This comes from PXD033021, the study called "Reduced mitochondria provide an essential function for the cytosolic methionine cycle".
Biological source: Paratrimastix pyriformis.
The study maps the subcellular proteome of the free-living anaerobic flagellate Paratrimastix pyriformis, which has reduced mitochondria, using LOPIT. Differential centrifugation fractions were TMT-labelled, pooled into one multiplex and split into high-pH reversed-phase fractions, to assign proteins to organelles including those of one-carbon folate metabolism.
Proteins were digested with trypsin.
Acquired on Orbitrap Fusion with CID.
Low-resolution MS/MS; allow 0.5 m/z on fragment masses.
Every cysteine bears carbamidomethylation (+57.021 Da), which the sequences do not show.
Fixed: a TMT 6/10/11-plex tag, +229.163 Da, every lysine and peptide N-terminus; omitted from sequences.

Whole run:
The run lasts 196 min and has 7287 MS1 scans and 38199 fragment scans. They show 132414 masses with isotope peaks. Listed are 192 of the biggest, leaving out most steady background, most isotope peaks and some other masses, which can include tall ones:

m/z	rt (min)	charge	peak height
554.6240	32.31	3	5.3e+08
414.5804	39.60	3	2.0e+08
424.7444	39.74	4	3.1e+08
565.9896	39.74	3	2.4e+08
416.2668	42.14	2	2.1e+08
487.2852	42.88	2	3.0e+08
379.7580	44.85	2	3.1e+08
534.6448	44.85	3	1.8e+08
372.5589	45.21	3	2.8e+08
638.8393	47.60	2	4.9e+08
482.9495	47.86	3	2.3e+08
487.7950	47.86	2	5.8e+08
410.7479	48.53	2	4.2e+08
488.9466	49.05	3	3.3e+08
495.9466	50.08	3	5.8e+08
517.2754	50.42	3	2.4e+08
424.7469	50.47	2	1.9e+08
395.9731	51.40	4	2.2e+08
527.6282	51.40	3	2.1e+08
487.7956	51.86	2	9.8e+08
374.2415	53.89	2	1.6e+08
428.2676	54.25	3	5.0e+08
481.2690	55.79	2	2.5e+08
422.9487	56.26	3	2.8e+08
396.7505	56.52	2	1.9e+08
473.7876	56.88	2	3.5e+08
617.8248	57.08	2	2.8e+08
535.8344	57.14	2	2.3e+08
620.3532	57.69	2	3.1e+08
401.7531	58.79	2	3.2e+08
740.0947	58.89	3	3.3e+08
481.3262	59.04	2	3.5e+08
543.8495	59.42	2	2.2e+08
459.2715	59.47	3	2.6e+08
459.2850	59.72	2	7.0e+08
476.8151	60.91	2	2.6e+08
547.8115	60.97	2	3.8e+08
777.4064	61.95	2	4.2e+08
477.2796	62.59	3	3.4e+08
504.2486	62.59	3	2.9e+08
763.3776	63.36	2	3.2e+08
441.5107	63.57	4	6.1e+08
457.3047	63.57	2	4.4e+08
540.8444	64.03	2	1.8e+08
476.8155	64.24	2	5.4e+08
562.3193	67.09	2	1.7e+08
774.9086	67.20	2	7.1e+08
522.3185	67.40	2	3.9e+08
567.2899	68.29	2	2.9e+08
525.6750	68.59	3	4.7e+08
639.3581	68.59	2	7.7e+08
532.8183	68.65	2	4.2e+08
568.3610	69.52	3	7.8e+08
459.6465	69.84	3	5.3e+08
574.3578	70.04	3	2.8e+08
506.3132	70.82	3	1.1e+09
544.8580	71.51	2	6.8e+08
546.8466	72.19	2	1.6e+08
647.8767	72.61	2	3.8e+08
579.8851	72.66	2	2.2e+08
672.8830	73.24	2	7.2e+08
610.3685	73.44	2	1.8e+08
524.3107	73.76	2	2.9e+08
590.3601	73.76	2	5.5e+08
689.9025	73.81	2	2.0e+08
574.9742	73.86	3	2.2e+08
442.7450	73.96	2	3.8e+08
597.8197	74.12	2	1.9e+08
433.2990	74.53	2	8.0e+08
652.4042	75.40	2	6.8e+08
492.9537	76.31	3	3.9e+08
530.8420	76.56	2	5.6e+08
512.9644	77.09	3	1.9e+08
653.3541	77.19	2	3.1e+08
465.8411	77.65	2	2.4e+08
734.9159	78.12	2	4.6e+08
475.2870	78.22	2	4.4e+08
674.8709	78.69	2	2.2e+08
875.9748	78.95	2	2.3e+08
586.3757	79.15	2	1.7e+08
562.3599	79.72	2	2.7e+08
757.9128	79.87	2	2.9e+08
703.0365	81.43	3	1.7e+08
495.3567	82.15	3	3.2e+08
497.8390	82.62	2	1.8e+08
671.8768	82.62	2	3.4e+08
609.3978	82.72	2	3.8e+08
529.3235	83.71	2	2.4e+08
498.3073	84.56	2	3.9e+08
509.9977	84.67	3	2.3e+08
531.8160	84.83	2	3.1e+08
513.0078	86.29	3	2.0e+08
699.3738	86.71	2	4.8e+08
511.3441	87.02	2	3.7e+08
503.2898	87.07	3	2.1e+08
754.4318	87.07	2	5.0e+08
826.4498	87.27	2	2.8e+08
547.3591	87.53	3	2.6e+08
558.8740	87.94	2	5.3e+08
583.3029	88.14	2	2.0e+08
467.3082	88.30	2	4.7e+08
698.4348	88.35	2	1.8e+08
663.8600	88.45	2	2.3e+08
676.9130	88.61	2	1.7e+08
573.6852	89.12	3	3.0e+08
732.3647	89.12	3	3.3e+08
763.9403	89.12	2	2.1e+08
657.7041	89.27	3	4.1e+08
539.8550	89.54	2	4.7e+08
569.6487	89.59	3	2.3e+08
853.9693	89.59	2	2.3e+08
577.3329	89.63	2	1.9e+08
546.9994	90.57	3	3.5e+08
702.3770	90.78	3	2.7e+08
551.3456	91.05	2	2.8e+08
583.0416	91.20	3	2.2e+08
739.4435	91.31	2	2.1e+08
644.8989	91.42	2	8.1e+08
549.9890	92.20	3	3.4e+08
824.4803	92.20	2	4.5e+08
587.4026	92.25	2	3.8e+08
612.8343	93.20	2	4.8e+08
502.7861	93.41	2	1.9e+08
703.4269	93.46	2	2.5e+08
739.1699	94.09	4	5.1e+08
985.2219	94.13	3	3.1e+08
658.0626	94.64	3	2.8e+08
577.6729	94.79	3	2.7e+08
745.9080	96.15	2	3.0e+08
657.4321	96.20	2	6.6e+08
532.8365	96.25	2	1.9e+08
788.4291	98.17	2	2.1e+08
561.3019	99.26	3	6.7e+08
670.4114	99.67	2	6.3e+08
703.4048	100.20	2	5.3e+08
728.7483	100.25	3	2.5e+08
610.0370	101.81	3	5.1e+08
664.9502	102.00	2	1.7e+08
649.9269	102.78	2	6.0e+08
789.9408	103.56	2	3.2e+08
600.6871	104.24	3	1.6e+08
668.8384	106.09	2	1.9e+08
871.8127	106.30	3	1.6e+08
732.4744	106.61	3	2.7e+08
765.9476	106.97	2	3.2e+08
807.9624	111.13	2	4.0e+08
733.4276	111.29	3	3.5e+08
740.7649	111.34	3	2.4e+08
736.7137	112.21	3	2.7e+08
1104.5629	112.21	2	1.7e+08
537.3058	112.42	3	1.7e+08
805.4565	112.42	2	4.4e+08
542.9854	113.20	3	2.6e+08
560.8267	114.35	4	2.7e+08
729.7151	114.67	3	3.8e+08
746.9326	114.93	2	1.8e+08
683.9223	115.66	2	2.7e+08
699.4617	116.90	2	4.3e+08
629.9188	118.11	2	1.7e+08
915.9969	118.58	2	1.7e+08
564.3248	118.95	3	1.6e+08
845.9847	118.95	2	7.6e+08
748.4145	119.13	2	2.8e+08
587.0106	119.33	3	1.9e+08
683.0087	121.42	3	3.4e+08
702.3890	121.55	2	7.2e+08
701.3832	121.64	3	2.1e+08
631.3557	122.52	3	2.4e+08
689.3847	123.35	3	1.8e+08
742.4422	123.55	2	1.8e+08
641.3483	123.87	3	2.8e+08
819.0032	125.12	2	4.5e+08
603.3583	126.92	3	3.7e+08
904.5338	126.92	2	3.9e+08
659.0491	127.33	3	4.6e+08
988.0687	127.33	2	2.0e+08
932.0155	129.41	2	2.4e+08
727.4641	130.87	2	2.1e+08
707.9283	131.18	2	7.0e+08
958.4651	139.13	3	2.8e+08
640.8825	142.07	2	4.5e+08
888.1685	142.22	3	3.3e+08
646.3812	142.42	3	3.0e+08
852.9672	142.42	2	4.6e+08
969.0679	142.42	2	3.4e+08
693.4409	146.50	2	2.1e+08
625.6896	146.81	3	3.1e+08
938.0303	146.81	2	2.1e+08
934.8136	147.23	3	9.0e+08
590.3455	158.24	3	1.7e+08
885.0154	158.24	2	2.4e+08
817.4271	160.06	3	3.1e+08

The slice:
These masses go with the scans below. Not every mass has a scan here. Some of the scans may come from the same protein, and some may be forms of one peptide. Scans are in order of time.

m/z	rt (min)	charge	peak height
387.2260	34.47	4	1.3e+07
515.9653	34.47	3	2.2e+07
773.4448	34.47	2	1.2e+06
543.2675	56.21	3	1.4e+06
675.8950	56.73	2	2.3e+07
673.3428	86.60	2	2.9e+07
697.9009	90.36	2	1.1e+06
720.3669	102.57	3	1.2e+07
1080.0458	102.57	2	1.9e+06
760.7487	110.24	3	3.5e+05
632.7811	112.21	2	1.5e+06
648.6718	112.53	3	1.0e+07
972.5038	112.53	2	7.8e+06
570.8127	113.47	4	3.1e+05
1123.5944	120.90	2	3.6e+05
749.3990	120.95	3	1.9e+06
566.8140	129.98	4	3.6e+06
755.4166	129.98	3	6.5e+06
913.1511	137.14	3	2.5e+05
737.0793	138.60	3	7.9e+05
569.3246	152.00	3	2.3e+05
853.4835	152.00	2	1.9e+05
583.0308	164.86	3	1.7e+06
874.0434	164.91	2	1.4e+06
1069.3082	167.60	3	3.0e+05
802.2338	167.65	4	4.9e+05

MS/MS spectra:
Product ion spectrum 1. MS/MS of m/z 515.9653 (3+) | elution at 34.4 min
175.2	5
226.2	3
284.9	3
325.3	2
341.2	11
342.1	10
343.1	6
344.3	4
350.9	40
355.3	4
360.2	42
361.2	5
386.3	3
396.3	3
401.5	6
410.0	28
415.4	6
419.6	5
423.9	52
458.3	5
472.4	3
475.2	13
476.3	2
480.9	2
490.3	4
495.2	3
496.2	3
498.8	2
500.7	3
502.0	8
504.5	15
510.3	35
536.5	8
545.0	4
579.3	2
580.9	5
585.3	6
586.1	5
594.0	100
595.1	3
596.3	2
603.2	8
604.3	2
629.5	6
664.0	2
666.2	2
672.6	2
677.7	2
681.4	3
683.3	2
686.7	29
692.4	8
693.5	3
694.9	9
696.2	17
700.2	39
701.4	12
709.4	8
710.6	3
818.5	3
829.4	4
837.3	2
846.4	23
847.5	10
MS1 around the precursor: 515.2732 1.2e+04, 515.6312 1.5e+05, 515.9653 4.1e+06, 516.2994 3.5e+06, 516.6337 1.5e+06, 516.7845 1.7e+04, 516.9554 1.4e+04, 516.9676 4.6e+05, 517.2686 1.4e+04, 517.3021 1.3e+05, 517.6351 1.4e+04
Sequence: RPIIHPQDANR
Confidence in the match: 99%
Alternative assignments: none in contention
Protein: Narbonolide/10-deoxymethynolide synthase PikA1 (PAPYR_8948, A0ABQ8U9J5)
Ions assigned:
- 350.9: y6++
- 360.2: y3
- 361.2: y3 iso1
- 386.3: b1
- 423.9: b5++
- 475.2: y4
- 476.3: y4 iso1
- 510.3: precursor-H2O+++
- 579.3: b3-NH3
- 580.9: y10++
- 594.0: b8++
- 603.2: y5
- 604.3: y5 iso1
- 686.7: b10++
- 692.4: b4-NH3
- 693.5: b4-NH3 iso1
- 700.2: y6
- 701.4: y6 iso1
- 709.4: b4
- 710.6: b4 iso1
- 837.3: y7
- 846.4: b5
- 847.5: b5 iso1

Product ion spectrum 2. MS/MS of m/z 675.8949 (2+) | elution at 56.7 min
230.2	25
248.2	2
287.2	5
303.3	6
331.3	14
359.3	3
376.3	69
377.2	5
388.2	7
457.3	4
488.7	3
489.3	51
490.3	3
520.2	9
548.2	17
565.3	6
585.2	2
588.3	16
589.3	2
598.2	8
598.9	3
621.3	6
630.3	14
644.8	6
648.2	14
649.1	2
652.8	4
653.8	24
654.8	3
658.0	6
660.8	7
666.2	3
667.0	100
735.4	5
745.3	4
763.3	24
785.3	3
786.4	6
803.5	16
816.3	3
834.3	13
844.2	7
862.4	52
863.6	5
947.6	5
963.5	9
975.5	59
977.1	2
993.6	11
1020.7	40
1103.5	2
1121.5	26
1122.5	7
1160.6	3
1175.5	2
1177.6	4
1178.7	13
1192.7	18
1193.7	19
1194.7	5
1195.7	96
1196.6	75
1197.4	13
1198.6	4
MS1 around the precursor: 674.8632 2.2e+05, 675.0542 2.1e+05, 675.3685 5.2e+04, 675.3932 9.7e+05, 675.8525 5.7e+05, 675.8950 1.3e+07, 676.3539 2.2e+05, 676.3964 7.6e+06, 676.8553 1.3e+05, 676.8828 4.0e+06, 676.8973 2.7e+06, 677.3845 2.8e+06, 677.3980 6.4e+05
Sequence: TGCQSVIK
Confidence in the match: 99%
Alternative assignments: none in contention
Protein: Narbonolide/10-deoxymethynolide synthase PikA1 (PAPYR_8948, A0ABQ8U9J5)
Ions assigned:
- 303.3: a1
- 331.3: b1
- 359.3: y1-NH3
- 376.3: y1
- 377.2: y1 iso1
- 388.2: b2
- 489.3: y2
- 490.3: y2 iso1
- 520.2: a3
- 548.2: b3
- 588.3: y3
- 589.3: y3 iso1
- 667.0: precursor-H2O++
- 735.4: a5
- 745.3: b5-H2O
- 763.3: b5
- 785.3: y5-H2O
- 786.4: y5-NH3
- 803.5: y5
- 834.3: a6
- 844.2: b6-H2O
- 862.4: b6
- 963.5: y6
- 975.5: b7
- 1020.7: y7

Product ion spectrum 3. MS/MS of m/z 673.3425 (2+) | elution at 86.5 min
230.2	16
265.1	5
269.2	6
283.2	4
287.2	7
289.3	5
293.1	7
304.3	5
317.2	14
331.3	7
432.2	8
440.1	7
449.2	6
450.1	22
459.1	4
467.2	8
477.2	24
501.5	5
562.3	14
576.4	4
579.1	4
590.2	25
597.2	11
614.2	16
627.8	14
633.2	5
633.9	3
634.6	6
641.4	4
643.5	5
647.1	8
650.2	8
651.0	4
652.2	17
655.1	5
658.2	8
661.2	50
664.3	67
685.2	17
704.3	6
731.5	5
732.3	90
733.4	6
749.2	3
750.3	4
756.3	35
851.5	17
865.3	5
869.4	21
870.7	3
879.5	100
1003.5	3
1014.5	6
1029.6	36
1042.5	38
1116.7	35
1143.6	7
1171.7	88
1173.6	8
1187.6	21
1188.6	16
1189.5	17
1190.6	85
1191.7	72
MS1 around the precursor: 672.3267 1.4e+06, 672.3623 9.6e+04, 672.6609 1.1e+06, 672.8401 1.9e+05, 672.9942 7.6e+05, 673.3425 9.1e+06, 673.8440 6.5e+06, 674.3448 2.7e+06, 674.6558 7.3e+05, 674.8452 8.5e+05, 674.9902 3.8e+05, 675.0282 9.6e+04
Sequence: SCLAAFYER
Confidence in the match: 99%
Alternative assignments: none in contention
Protein: Narbonolide/10-deoxymethynolide synthase PikA1 (PAPYR_8948, A0ABQ8U9J5)
Ions assigned:
- 287.2: y2-NH3
- 317.2: b1
- 450.1: y3-NH3
- 459.1: b2-H2O
- 467.2: y3
- 477.2: b2
- 562.3: a3
- 590.2: b3
- 597.2: y4-NH3
- 614.2: y4
- 661.2: b4
- 664.3: precursor-H2O++
- 685.2: y5
- 732.3: b5
- 733.4: b5 iso1
- 756.3: y6
- 869.4: y7
- 879.5: b6
- 1014.5: a7
- 1029.6: y8
- 1042.5: b7
- 1143.6: a8
- 1171.7: b8

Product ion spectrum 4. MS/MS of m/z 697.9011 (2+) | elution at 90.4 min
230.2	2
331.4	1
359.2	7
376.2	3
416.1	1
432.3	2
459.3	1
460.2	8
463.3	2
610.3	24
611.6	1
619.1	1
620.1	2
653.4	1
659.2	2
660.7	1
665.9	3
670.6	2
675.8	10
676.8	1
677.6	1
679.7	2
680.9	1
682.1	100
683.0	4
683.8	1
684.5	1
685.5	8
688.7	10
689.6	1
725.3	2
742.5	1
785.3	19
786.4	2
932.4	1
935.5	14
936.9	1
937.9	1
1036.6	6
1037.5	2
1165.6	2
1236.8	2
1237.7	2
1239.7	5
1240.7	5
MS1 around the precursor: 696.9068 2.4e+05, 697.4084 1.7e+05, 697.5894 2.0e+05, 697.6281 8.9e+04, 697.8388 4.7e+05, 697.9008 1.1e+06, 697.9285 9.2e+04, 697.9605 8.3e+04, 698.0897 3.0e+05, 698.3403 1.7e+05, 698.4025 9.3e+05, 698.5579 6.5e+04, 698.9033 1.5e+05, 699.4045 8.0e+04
Sequence: ETPIDFSK
Confidence in the match: 99%
Alternative assignments: none in contention
Protein: Narbonolide/10-deoxymethynolide synthase PikA1 (PAPYR_8948, A0ABQ8U9J5)
Ions assigned:
- 376.2: y1
- 432.3: a2
- 460.2: b2
- 463.3: y2
- 610.3: y3
- 688.7: precursor-H2O++
- 725.3: y4
- 785.3: b5
- 786.4: b5 iso1
- 935.5: y6
- 1036.6: y7
- 1037.5: y7 iso1

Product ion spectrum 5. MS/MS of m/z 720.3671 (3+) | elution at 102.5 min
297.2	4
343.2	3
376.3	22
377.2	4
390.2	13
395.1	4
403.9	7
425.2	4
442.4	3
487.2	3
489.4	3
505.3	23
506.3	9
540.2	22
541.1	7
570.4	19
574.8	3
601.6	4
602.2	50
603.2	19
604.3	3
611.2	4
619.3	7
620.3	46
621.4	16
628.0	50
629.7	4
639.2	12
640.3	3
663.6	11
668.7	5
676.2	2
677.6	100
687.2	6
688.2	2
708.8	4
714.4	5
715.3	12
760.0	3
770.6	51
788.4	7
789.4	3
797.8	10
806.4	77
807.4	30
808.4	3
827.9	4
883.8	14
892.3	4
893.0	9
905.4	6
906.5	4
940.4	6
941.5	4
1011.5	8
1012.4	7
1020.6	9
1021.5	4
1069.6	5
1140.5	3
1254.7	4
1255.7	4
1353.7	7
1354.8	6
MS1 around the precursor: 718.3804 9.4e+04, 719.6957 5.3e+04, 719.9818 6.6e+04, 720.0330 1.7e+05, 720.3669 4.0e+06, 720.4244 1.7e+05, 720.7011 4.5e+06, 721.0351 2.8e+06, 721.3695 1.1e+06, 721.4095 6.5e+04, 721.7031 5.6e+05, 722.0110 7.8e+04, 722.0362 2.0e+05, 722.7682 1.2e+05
Sequence: CPDLPAQQDVWDEK
Confidence in the match: 99%
Alternative assignments: none in contention
Protein: Narbonolide/10-deoxymethynolide synthase PikA1 (PAPYR_8948, A0ABQ8U9J5)
Ions assigned:
- 376.3: y1
- 377.2: y1 iso1
- 390.2: b1
- 487.2: b2
- 505.3: y2
- 570.4: b8++
- 574.8: y7++
- 602.2: b3
- 603.2: b3 iso1
- 620.3: y3
- 621.4: y3 iso1
- 628.0: b9++
- 639.2: y8++
- 677.6: b10++
- 715.3: b4
- 770.6: b11++
- 788.4: y4-H2O
- 806.4: y4
- 807.4: y4 iso1
- 892.3: b13++
- 905.4: y5
- 906.5: y5 iso1
- 1011.5: b7
- 1020.6: y6
- 1021.5: y6 iso1
- 1254.7: b9
- 1353.7: b10
- 1354.8: b10 iso1

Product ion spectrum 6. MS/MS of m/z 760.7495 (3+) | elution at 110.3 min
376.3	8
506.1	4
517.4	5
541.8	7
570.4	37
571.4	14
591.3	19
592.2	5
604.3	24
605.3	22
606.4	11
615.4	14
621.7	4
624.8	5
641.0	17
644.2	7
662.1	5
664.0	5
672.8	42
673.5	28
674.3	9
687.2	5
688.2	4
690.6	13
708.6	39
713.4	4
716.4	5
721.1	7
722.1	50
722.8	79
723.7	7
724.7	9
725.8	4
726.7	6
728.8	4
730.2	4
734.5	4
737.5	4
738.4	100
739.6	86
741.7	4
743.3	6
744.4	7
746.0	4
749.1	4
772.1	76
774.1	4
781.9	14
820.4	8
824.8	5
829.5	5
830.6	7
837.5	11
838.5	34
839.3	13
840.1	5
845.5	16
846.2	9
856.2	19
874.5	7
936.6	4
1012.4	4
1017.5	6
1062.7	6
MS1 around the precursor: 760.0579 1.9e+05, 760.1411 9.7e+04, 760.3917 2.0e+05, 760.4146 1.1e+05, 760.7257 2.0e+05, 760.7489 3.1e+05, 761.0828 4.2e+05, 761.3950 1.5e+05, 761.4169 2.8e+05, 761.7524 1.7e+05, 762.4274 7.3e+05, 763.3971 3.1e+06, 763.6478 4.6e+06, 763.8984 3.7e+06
Sequence: WVEVMHAM[Oxidation]DVVPAPPK
Confidence in the match: 98%
Alternative assignments: none in contention
Protein: Narbonolide/10-deoxymethynolide synthase PikA1 (PAPYR_8948, A0ABQ8U9J5)
Ions assigned:
- 376.3: y1
- 570.4: y3
- 571.4: y3 iso1
- 615.4: b8++
- 644.2: b3
- 672.8: b9++
- 722.8: b10++
- 738.4: y5
- 743.3: b4
- 772.1: b11++
- 820.4: b12++ or y6-NH3
- 837.5: y6
- 856.2: b13++
- 936.6: y7

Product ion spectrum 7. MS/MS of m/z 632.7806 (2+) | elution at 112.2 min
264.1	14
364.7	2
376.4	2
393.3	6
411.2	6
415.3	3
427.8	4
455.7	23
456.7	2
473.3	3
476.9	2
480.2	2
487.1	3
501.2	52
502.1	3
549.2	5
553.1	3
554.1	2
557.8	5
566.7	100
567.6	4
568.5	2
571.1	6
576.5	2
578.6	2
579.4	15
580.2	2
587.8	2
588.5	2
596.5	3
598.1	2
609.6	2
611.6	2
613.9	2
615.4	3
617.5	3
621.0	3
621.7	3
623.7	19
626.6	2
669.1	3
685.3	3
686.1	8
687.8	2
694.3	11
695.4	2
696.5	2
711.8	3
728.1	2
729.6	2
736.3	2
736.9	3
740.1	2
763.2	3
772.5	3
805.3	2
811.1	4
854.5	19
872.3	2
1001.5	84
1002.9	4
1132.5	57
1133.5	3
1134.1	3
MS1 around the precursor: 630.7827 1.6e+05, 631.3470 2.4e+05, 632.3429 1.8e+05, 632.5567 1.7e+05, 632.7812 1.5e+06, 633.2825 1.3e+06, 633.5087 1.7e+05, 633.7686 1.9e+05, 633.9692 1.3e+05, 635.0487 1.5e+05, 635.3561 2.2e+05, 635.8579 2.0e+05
Sequence: YSVDCFMN
Confidence in the match: 99%
Alternative assignments: none in contention
Protein: Narbonolide/10-deoxymethynolide synthase PikA1 (PAPYR_8948, A0ABQ8U9J5)
Ions assigned:
- 264.1: y2
- 393.3: b1
- 411.2: y3
- 579.4: b3
- 580.2: b3 iso1
- 623.7: precursor-H2O++
- 686.1: y5
- 694.3: b4
- 695.4: b4 iso1
- 854.5: b5
- 872.3: y7
- 1001.5: b6
- 1132.5: b7
- 1133.5: b7 iso1

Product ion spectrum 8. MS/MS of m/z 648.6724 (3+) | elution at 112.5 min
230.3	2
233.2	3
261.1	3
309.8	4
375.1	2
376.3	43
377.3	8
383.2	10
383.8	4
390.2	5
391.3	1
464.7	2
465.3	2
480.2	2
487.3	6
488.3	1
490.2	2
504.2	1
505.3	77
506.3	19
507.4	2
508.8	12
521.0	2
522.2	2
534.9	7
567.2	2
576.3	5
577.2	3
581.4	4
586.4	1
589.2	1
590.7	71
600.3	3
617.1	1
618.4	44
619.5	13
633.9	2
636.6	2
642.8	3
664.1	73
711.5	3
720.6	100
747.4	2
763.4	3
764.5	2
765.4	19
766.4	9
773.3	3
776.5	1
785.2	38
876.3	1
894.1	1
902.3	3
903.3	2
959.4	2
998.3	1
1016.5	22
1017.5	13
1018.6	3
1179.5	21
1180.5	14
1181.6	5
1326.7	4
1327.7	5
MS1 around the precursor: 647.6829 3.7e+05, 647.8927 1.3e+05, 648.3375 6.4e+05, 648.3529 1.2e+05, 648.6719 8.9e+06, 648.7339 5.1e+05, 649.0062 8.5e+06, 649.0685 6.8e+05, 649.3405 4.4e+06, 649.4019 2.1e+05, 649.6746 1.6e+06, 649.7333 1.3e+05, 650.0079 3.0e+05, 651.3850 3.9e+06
Sequence: LADDEEGGYFLEK
Confidence in the match: 99%
Alternative assignments: none in contention
Protein: Narbonolide/10-deoxymethynolide synthase PikA1 (PAPYR_8948, A0ABQ8U9J5)
Ions assigned:
- 309.8: y3++
- 376.3: y1
- 377.3: y1 iso1
- 383.2: y4++
- 464.7: y5++
- 487.3: y2-H2O
- 488.3: y2-H2O iso1
- 505.3: y2
- 506.3: y2 iso1
- 508.8: b8++
- 581.4: b9-H2O++
- 590.7: b9++
- 618.4: y3
- 619.5: y3 iso1
- 664.1: b10++
- 711.5: b11-H2O++
- 720.6: b11++
- 765.4: y4
- 766.4: y4 iso1
- 773.3: b5
- 785.2: b12++
- 902.3: b6
- 903.3: b6 iso1
- 959.4: b7
- 1016.5: b8
- 1017.5: b8 iso1
- 1179.5: b9
- 1180.5: b9 iso1
- 1326.7: b10

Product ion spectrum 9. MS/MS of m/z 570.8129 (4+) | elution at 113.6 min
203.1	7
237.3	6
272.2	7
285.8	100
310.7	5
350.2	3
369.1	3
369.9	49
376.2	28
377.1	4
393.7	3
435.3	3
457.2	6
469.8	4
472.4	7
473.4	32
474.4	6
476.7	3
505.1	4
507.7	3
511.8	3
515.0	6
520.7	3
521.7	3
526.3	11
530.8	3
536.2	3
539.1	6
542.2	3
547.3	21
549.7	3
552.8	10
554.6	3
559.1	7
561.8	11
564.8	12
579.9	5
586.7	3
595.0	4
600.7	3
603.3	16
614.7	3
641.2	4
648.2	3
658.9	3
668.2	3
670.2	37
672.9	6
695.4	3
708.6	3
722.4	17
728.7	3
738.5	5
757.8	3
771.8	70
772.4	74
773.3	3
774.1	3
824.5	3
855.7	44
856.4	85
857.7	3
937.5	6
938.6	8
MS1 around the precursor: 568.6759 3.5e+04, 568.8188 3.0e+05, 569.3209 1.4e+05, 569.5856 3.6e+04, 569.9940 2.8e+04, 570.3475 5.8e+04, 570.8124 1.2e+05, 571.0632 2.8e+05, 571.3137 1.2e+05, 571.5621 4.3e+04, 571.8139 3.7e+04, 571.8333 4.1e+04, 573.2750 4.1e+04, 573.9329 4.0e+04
The same neutral mass as scan 6, at another charge, but 3 min later. A modification may sit on another residue here, which would move the fragments between the two sites. Shared peaks include that scan's b9++, b10++, b11++, b13++, y1 and y5.
Sequence: WVEVM[Oxidation]HAMDVVPAPPK
Confidence in the match: 80%
Alternative assignments: WVEVMHAM[Oxidation]DVVPAPPK (prob. 20%)
Protein: Narbonolide/10-deoxymethynolide synthase PikA1 (PAPYR_8948, A0ABQ8U9J5)
Ions assigned under the best match:
- 285.8: y3++
- 369.9: y5++
- 376.2: y1
- 377.1: y1 iso1
- 473.4: y2
- 474.4: y2 iso1
- 526.3: y8++
- 672.9: b9++
- 722.4: b10++
- 738.5: y5
- 772.4: b11++
- 856.4: b13++

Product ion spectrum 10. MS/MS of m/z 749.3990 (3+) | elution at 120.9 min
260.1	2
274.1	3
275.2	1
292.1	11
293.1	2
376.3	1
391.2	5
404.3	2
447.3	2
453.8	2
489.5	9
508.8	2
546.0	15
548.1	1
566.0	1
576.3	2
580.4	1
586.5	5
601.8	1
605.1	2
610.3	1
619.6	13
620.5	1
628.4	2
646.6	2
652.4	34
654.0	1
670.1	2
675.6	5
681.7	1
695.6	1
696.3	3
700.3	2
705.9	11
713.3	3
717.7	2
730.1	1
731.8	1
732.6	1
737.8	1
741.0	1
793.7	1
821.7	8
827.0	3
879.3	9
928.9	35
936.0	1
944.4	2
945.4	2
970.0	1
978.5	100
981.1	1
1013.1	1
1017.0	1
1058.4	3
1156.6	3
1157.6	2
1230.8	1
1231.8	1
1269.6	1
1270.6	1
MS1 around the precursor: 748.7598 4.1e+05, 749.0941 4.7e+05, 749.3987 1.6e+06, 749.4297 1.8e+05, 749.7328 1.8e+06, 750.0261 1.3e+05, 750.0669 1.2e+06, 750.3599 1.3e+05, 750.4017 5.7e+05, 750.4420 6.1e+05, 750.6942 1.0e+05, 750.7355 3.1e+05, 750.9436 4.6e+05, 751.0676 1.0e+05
Sequence: LQAQHVALPDPNQDVVCL
Confidence in the match: 99%
Alternative assignments: none in contention
Protein: Narbonolide/10-deoxymethynolide synthase PikA1 (PAPYR_8948, A0ABQ8U9J5)
Ions assigned:
- 274.1: y2-H2O
- 292.1: y2
- 391.2: y3
- 489.5: b7++
- 546.0: b8++
- 700.3: b11++
- 821.7: b13++
- 879.3: b14++ or y16-H2O++
- 928.9: b15++
- 944.4: y8
- 978.5: b16++
- 1058.4: b17++
- 1156.6: y10
- 1157.6: y10 iso1

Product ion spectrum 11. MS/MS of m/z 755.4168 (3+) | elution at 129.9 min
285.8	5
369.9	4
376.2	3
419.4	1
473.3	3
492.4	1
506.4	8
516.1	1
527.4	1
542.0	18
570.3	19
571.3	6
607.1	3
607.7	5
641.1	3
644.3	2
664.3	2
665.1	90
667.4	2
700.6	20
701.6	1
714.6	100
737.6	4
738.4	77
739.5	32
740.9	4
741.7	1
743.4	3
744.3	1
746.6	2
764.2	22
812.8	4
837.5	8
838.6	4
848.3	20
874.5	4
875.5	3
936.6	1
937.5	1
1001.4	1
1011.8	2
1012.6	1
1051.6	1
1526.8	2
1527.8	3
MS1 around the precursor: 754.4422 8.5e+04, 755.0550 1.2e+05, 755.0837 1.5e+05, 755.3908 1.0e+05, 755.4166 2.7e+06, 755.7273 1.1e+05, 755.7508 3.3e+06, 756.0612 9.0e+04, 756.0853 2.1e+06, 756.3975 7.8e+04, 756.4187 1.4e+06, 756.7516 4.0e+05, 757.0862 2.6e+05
Compared with scan 6, this peptide measures about 16.00 Da lighter. Recurring here: that scan's b3, b4, y1, y3, y5, y6 and y7. Moved by the same mass, divided by the ion's charge: that scan's b9++ to 665.1, b10++ to 714.6, b11++ to 764.2, b13++ to 848.3.
Sequence: WVEVMHAMDVVPAPPK
Confidence in the match: 99%
Alternative assignments: none in contention
Protein: Narbonolide/10-deoxymethynolide synthase PikA1 (PAPYR_8948, A0ABQ8U9J5)
Ions assigned:
- 285.8: y3++
- 369.9: y5++
- 376.2: y1
- 473.3: y2
- 506.4: b6++
- 542.0: b7++
- 570.3: y3
- 571.3: y3 iso1
- 644.3: b3
- 665.1: b9++
- 714.6: b10++
- 738.4: y5
- 739.5: y5 iso1
- 743.4: b4
- 744.3: b4 iso1
- 764.2: b11++
- 837.5: y6
- 838.6: y6 iso1
- 848.3: b13++
- 874.5: b5
- 936.6: y7
- 1051.6: y8
- 1526.8: b11
- 1527.8: b11 iso1

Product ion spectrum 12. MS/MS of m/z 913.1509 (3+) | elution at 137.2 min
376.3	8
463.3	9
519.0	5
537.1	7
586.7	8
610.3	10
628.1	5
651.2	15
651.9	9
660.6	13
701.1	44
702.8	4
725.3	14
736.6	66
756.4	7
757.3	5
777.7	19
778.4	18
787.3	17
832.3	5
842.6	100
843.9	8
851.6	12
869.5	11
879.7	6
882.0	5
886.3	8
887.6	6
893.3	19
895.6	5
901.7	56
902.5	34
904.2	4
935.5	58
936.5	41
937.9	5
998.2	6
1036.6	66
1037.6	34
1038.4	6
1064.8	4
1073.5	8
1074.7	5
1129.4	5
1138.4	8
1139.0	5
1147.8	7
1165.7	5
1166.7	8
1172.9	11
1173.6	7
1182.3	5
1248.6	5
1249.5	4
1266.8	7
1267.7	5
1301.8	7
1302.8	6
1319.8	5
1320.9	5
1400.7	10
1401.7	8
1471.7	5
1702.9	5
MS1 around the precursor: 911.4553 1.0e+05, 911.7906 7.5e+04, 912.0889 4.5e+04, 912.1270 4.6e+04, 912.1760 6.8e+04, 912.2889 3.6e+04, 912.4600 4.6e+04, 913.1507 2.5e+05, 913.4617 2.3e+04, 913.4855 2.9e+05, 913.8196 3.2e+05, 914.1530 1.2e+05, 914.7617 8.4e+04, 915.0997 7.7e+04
Against scan 4, this peptide measures about 1342.64 Da heavier. Shared peaks include scan 4's y1, y2, y4, y6 and y7.
Sequence: VDPSQIGM[Oxidation]VEVATETPIDFSK
Confidence in the match: 99%
Alternative assignments: none in contention
Protein: Narbonolide/10-deoxymethynolide synthase PikA1 (PAPYR_8948, A0ABQ8U9J5)
Ions assigned:
- 376.3: y1
- 463.3: y2
- 519.0: y7++
- 586.7: b9++
- 610.3: y3 or b4-H2O
- 651.2: b10++
- 660.6: y10-H2O++
- 701.1: b11++
- 725.3: y4
- 736.6: b12++
- 756.4: b5
- 778.4: b13-H2O++ or b13-NH3++
- 787.3: b13++
- 842.6: b14-H2O++
- 851.6: b14++ or b6-H2O
- 869.5: b6
- 901.7: b15++
- 935.5: y6
- 936.5: y6 iso1
- 1036.6: y7
- 1037.6: y7 iso1
- 1073.5: b8
- 1147.8: y19++
- 1165.7: y8
- 1172.9: b20-H2O++
- 1248.6: y9-H2O
- 1249.5: y9-H2O iso1
- 1266.8: y9
- 1267.7: y9 iso1
- 1400.7: b11
- 1401.7: b11 iso1
- 1471.7: b12

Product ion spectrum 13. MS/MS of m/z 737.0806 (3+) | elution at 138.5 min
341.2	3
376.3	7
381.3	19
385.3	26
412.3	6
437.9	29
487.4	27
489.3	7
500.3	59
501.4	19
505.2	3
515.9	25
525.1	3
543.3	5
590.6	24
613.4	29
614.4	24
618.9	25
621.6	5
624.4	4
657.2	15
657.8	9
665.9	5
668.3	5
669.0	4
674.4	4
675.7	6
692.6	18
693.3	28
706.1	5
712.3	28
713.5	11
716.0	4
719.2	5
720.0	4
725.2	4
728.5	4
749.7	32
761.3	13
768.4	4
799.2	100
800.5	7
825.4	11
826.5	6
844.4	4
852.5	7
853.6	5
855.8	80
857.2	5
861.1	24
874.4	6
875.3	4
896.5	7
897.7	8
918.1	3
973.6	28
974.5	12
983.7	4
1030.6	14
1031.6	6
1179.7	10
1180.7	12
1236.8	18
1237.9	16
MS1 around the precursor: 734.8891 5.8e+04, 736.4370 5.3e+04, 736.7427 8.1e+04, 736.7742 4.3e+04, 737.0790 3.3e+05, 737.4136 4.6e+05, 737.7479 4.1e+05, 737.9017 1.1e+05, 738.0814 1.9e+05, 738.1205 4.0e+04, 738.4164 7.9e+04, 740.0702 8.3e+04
Sequence: GGGAAAM[Oxidation]LVGPDAALVIDPLR
Confidence in the match: 99%
Alternative assignments: none in contention
Protein: Narbonolide/10-deoxymethynolide synthase PikA1 (PAPYR_8948, A0ABQ8U9J5)
Ions assigned:
- 381.3: b7++
- 385.3: y3
- 437.9: b8++
- 487.4: b9++
- 500.3: y4
- 501.4: y4 iso1
- 515.9: b10++
- 543.3: b5
- 590.6: y11++
- 613.4: y5
- 618.9: y12++
- 657.2: b13++
- 693.3: b14++
- 712.3: y6
- 725.2: y14++
- 749.7: b15++
- 761.3: b7
- 799.2: b16++
- 825.4: y7
- 826.5: y7 iso1
- 855.8: b17++
- 874.4: b8
- 875.3: b8 iso1
- 896.5: y8
- 973.6: b9
- 974.5: b9 iso1
- 1030.6: b10
- 1031.6: b10 iso1
- 1179.7: y11
- 1236.8: y12
- 1237.9: y12 iso1

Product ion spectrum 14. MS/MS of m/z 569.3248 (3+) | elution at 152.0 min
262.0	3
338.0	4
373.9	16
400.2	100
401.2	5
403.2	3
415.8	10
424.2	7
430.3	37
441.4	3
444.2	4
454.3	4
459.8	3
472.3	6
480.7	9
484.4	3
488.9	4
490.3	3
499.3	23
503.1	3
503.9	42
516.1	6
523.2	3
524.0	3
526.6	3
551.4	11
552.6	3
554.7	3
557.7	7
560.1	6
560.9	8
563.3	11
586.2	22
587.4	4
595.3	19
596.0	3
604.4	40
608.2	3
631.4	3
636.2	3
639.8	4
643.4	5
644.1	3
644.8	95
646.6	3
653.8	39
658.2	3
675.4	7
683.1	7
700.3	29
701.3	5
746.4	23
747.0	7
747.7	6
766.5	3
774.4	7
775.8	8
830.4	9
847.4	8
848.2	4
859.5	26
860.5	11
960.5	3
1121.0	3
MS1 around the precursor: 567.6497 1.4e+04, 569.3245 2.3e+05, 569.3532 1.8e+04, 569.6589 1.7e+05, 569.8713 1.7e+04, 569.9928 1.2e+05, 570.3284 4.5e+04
Sequence: FNLAALFNSVPGAR
Confidence in the match: 99%
Alternative assignments: none in contention
Protein: Narbonolide/10-deoxymethynolide synthase PikA1 (PAPYR_8948, A0ABQ8U9J5)
Ions assigned:
- 373.9: b5++
- 400.2: y4
- 401.2: y4 iso1
- 424.2: y8++
- 430.3: b6++
- 480.7: y9++
- 499.3: y5
- 503.9: b7++
- 560.9: b8++
- 563.3: precursor-H2O+++
- 586.2: y6
- 595.3: b9-H2O++
- 604.4: b3 or b9++
- 644.8: b10-H2O++
- 653.8: b10++
- 675.4: b4
- 700.3: y7
- 701.3: y7 iso1
- 746.4: b5
- 766.5: b13++
- 830.4: y8-NH3
- 847.4: y8
- 848.2: y8 iso1
- 859.5: b6
- 860.5: b6 iso1
- 960.5: y9

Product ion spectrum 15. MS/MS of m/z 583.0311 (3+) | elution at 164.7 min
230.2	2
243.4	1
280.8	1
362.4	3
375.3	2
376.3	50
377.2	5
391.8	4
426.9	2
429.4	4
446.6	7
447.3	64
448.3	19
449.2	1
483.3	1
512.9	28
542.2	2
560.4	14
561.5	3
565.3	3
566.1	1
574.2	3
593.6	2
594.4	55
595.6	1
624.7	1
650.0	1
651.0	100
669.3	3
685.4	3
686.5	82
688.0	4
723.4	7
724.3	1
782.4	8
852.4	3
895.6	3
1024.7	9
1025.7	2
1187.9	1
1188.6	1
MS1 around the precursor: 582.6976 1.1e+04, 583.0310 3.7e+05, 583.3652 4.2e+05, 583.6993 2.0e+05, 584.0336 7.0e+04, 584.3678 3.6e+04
Sequence: PTLGAILEYLAK
Confidence in the match: 99%
Alternative assignments: none in contention
Protein: Narbonolide/10-deoxymethynolide synthase PikA1 (PAPYR_8948, A0ABQ8U9J5)
Ions assigned:
- 362.4: y4++
- 376.3: y1
- 377.2: y1 iso1
- 391.8: b6++
- 429.4: y2-H2O
- 447.3: y2
- 512.9: b8++
- 560.4: y3
- 561.5: y3 iso1
- 594.4: b9++
- 651.0: b10++
- 669.3: b5
- 686.5: b11++
- 723.4: y4
- 724.3: y4 iso1
- 782.4: b6
- 852.4: y5
- 895.6: b7
- 1024.7: b8
- 1025.7: b8 iso1

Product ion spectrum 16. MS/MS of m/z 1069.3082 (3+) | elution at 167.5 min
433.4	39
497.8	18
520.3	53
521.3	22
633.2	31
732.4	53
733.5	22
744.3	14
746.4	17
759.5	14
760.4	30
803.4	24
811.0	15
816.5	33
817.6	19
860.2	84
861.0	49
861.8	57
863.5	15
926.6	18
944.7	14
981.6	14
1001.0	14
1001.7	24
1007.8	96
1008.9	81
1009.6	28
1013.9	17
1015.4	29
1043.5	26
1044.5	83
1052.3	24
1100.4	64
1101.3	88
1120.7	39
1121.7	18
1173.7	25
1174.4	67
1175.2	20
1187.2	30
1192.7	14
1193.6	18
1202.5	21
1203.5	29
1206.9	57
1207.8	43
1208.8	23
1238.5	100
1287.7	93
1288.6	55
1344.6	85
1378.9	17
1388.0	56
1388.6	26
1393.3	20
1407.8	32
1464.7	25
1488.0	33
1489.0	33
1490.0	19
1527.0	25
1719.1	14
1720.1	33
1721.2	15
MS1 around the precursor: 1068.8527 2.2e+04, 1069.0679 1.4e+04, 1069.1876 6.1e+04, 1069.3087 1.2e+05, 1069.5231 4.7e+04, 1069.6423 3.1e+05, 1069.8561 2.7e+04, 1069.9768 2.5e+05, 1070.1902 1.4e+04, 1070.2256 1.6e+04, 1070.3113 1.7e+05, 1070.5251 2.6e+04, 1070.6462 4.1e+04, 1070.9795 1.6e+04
Sequence: VARPLLDVLPSQLSPAQALFGAVISGK
Confidence in the match: 99%
Alternative assignments: none in contention
Protein: Narbonolide/10-deoxymethynolide synthase PikA1 (PAPYR_8948, A0ABQ8U9J5)
Ions assigned:
- 433.4: y2
- 497.8: b7++
- 520.3: y3
- 521.3: y3 iso1
- 633.2: y4
- 732.4: y5
- 733.5: y5 iso1
- 760.4: b12++
- 803.4: y6
- 816.5: b13++
- 860.2: b14++
- 1001.0: y18++
- 1007.8: y8
- 1043.5: b18++
- 1100.4: b19++
- 1120.7: y9
- 1121.7: y9 iso1
- 1173.7: b20++ or y10-H2O
- 1193.6: b21-H2O++
- 1202.5: b21++
- 1206.9: b9
- 1207.8: b9 iso1
- 1287.7: b23++
- 1488.0: y13
- 1489.0: y13 iso1
- 1719.1: b14

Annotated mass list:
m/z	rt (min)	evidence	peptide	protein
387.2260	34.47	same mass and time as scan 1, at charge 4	RPIIHPQDANR	Narbonolide/10-deoxymethynolide synthase PikA1 (A0ABQ8U9J5)
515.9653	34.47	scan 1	RPIIHPQDANR	Narbonolide/10-deoxymethynolide synthase PikA1 (A0ABQ8U9J5)
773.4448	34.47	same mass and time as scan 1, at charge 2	RPIIHPQDANR	Narbonolide/10-deoxymethynolide synthase PikA1 (A0ABQ8U9J5)
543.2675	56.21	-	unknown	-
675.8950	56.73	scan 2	TGCQSVIK	Narbonolide/10-deoxymethynolide synthase PikA1 (A0ABQ8U9J5)
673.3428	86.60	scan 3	SCLAAFYER	Narbonolide/10-deoxymethynolide synthase PikA1 (A0ABQ8U9J5)
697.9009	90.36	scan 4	ETPIDFSK	Narbonolide/10-deoxymethynolide synthase PikA1 (A0ABQ8U9J5)
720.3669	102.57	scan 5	CPDLPAQQDVWDEK	Narbonolide/10-deoxymethynolide synthase PikA1 (A0ABQ8U9J5)
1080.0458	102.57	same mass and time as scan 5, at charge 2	CPDLPAQQDVWDEK	Narbonolide/10-deoxymethynolide synthase PikA1 (A0ABQ8U9J5)
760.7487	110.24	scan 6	WVEVMHAM[Oxidation]DVVPAPPK	Narbonolide/10-deoxymethynolide synthase PikA1 (A0ABQ8U9J5)
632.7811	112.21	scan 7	YSVDCFMN	Narbonolide/10-deoxymethynolide synthase PikA1 (A0ABQ8U9J5)
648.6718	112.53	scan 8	LADDEEGGYFLEK	Narbonolide/10-deoxymethynolide synthase PikA1 (A0ABQ8U9J5)
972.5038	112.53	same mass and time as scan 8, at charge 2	LADDEEGGYFLEK	Narbonolide/10-deoxymethynolide synthase PikA1 (A0ABQ8U9J5)
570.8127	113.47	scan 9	WVEVM[Oxidation]HAMDVVPAPPK (site uncertain)	Narbonolide/10-deoxymethynolide synthase PikA1 (A0ABQ8U9J5)
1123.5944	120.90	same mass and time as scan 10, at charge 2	LQAQHVALPDPNQDVVCL	Narbonolide/10-deoxymethynolide synthase PikA1 (A0ABQ8U9J5)
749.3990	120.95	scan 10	LQAQHVALPDPNQDVVCL	Narbonolide/10-deoxymethynolide synthase PikA1 (A0ABQ8U9J5)
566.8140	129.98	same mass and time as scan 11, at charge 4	WVEVMHAMDVVPAPPK	Narbonolide/10-deoxymethynolide synthase PikA1 (A0ABQ8U9J5)
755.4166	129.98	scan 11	WVEVMHAMDVVPAPPK	Narbonolide/10-deoxymethynolide synthase PikA1 (A0ABQ8U9J5)
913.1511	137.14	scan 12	VDPSQIGM[Oxidation]VEVATETPIDFSK	Narbonolide/10-deoxymethynolide synthase PikA1 (A0ABQ8U9J5)
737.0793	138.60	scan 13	GGGAAAM[Oxidation]LVGPDAALVIDPLR	Narbonolide/10-deoxymethynolide synthase PikA1 (A0ABQ8U9J5)
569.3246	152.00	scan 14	FNLAALFNSVPGAR	Narbonolide/10-deoxymethynolide synthase PikA1 (A0ABQ8U9J5)
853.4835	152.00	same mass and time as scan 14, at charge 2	FNLAALFNSVPGAR	Narbonolide/10-deoxymethynolide synthase PikA1 (A0ABQ8U9J5)
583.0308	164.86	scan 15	PTLGAILEYLAK	Narbonolide/10-deoxymethynolide synthase PikA1 (A0ABQ8U9J5)
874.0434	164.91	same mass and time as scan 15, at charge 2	PTLGAILEYLAK	Narbonolide/10-deoxymethynolide synthase PikA1 (A0ABQ8U9J5)
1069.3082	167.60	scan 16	VARPLLDVLPSQLSPAQALFGAVISGK	Narbonolide/10-deoxymethynolide synthase PikA1 (A0ABQ8U9J5)
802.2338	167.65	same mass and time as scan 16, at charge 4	VARPLLDVLPSQLSPAQALFGAVISGK	Narbonolide/10-deoxymethynolide synthase PikA1 (A0ABQ8U9J5)

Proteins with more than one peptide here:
- Scans 1, 2, 3, 4, 5, 6, 7, 8, 9, 10, 11, 12, 13, 14, 15 and 16: 14 peptides of Narbonolide/10-deoxymethynolide synthase PikA1 (PAPYR_8948, A0ABQ8U9J5). These scans cover residues 6858-6878, 6906-6913, 6917-6933, 6963-6976, 6997-7010, 7053-7063, 7068-7096, 7222-7233, 7272-7298, 7314-7331 and 7343-7363 of its 17079 residues.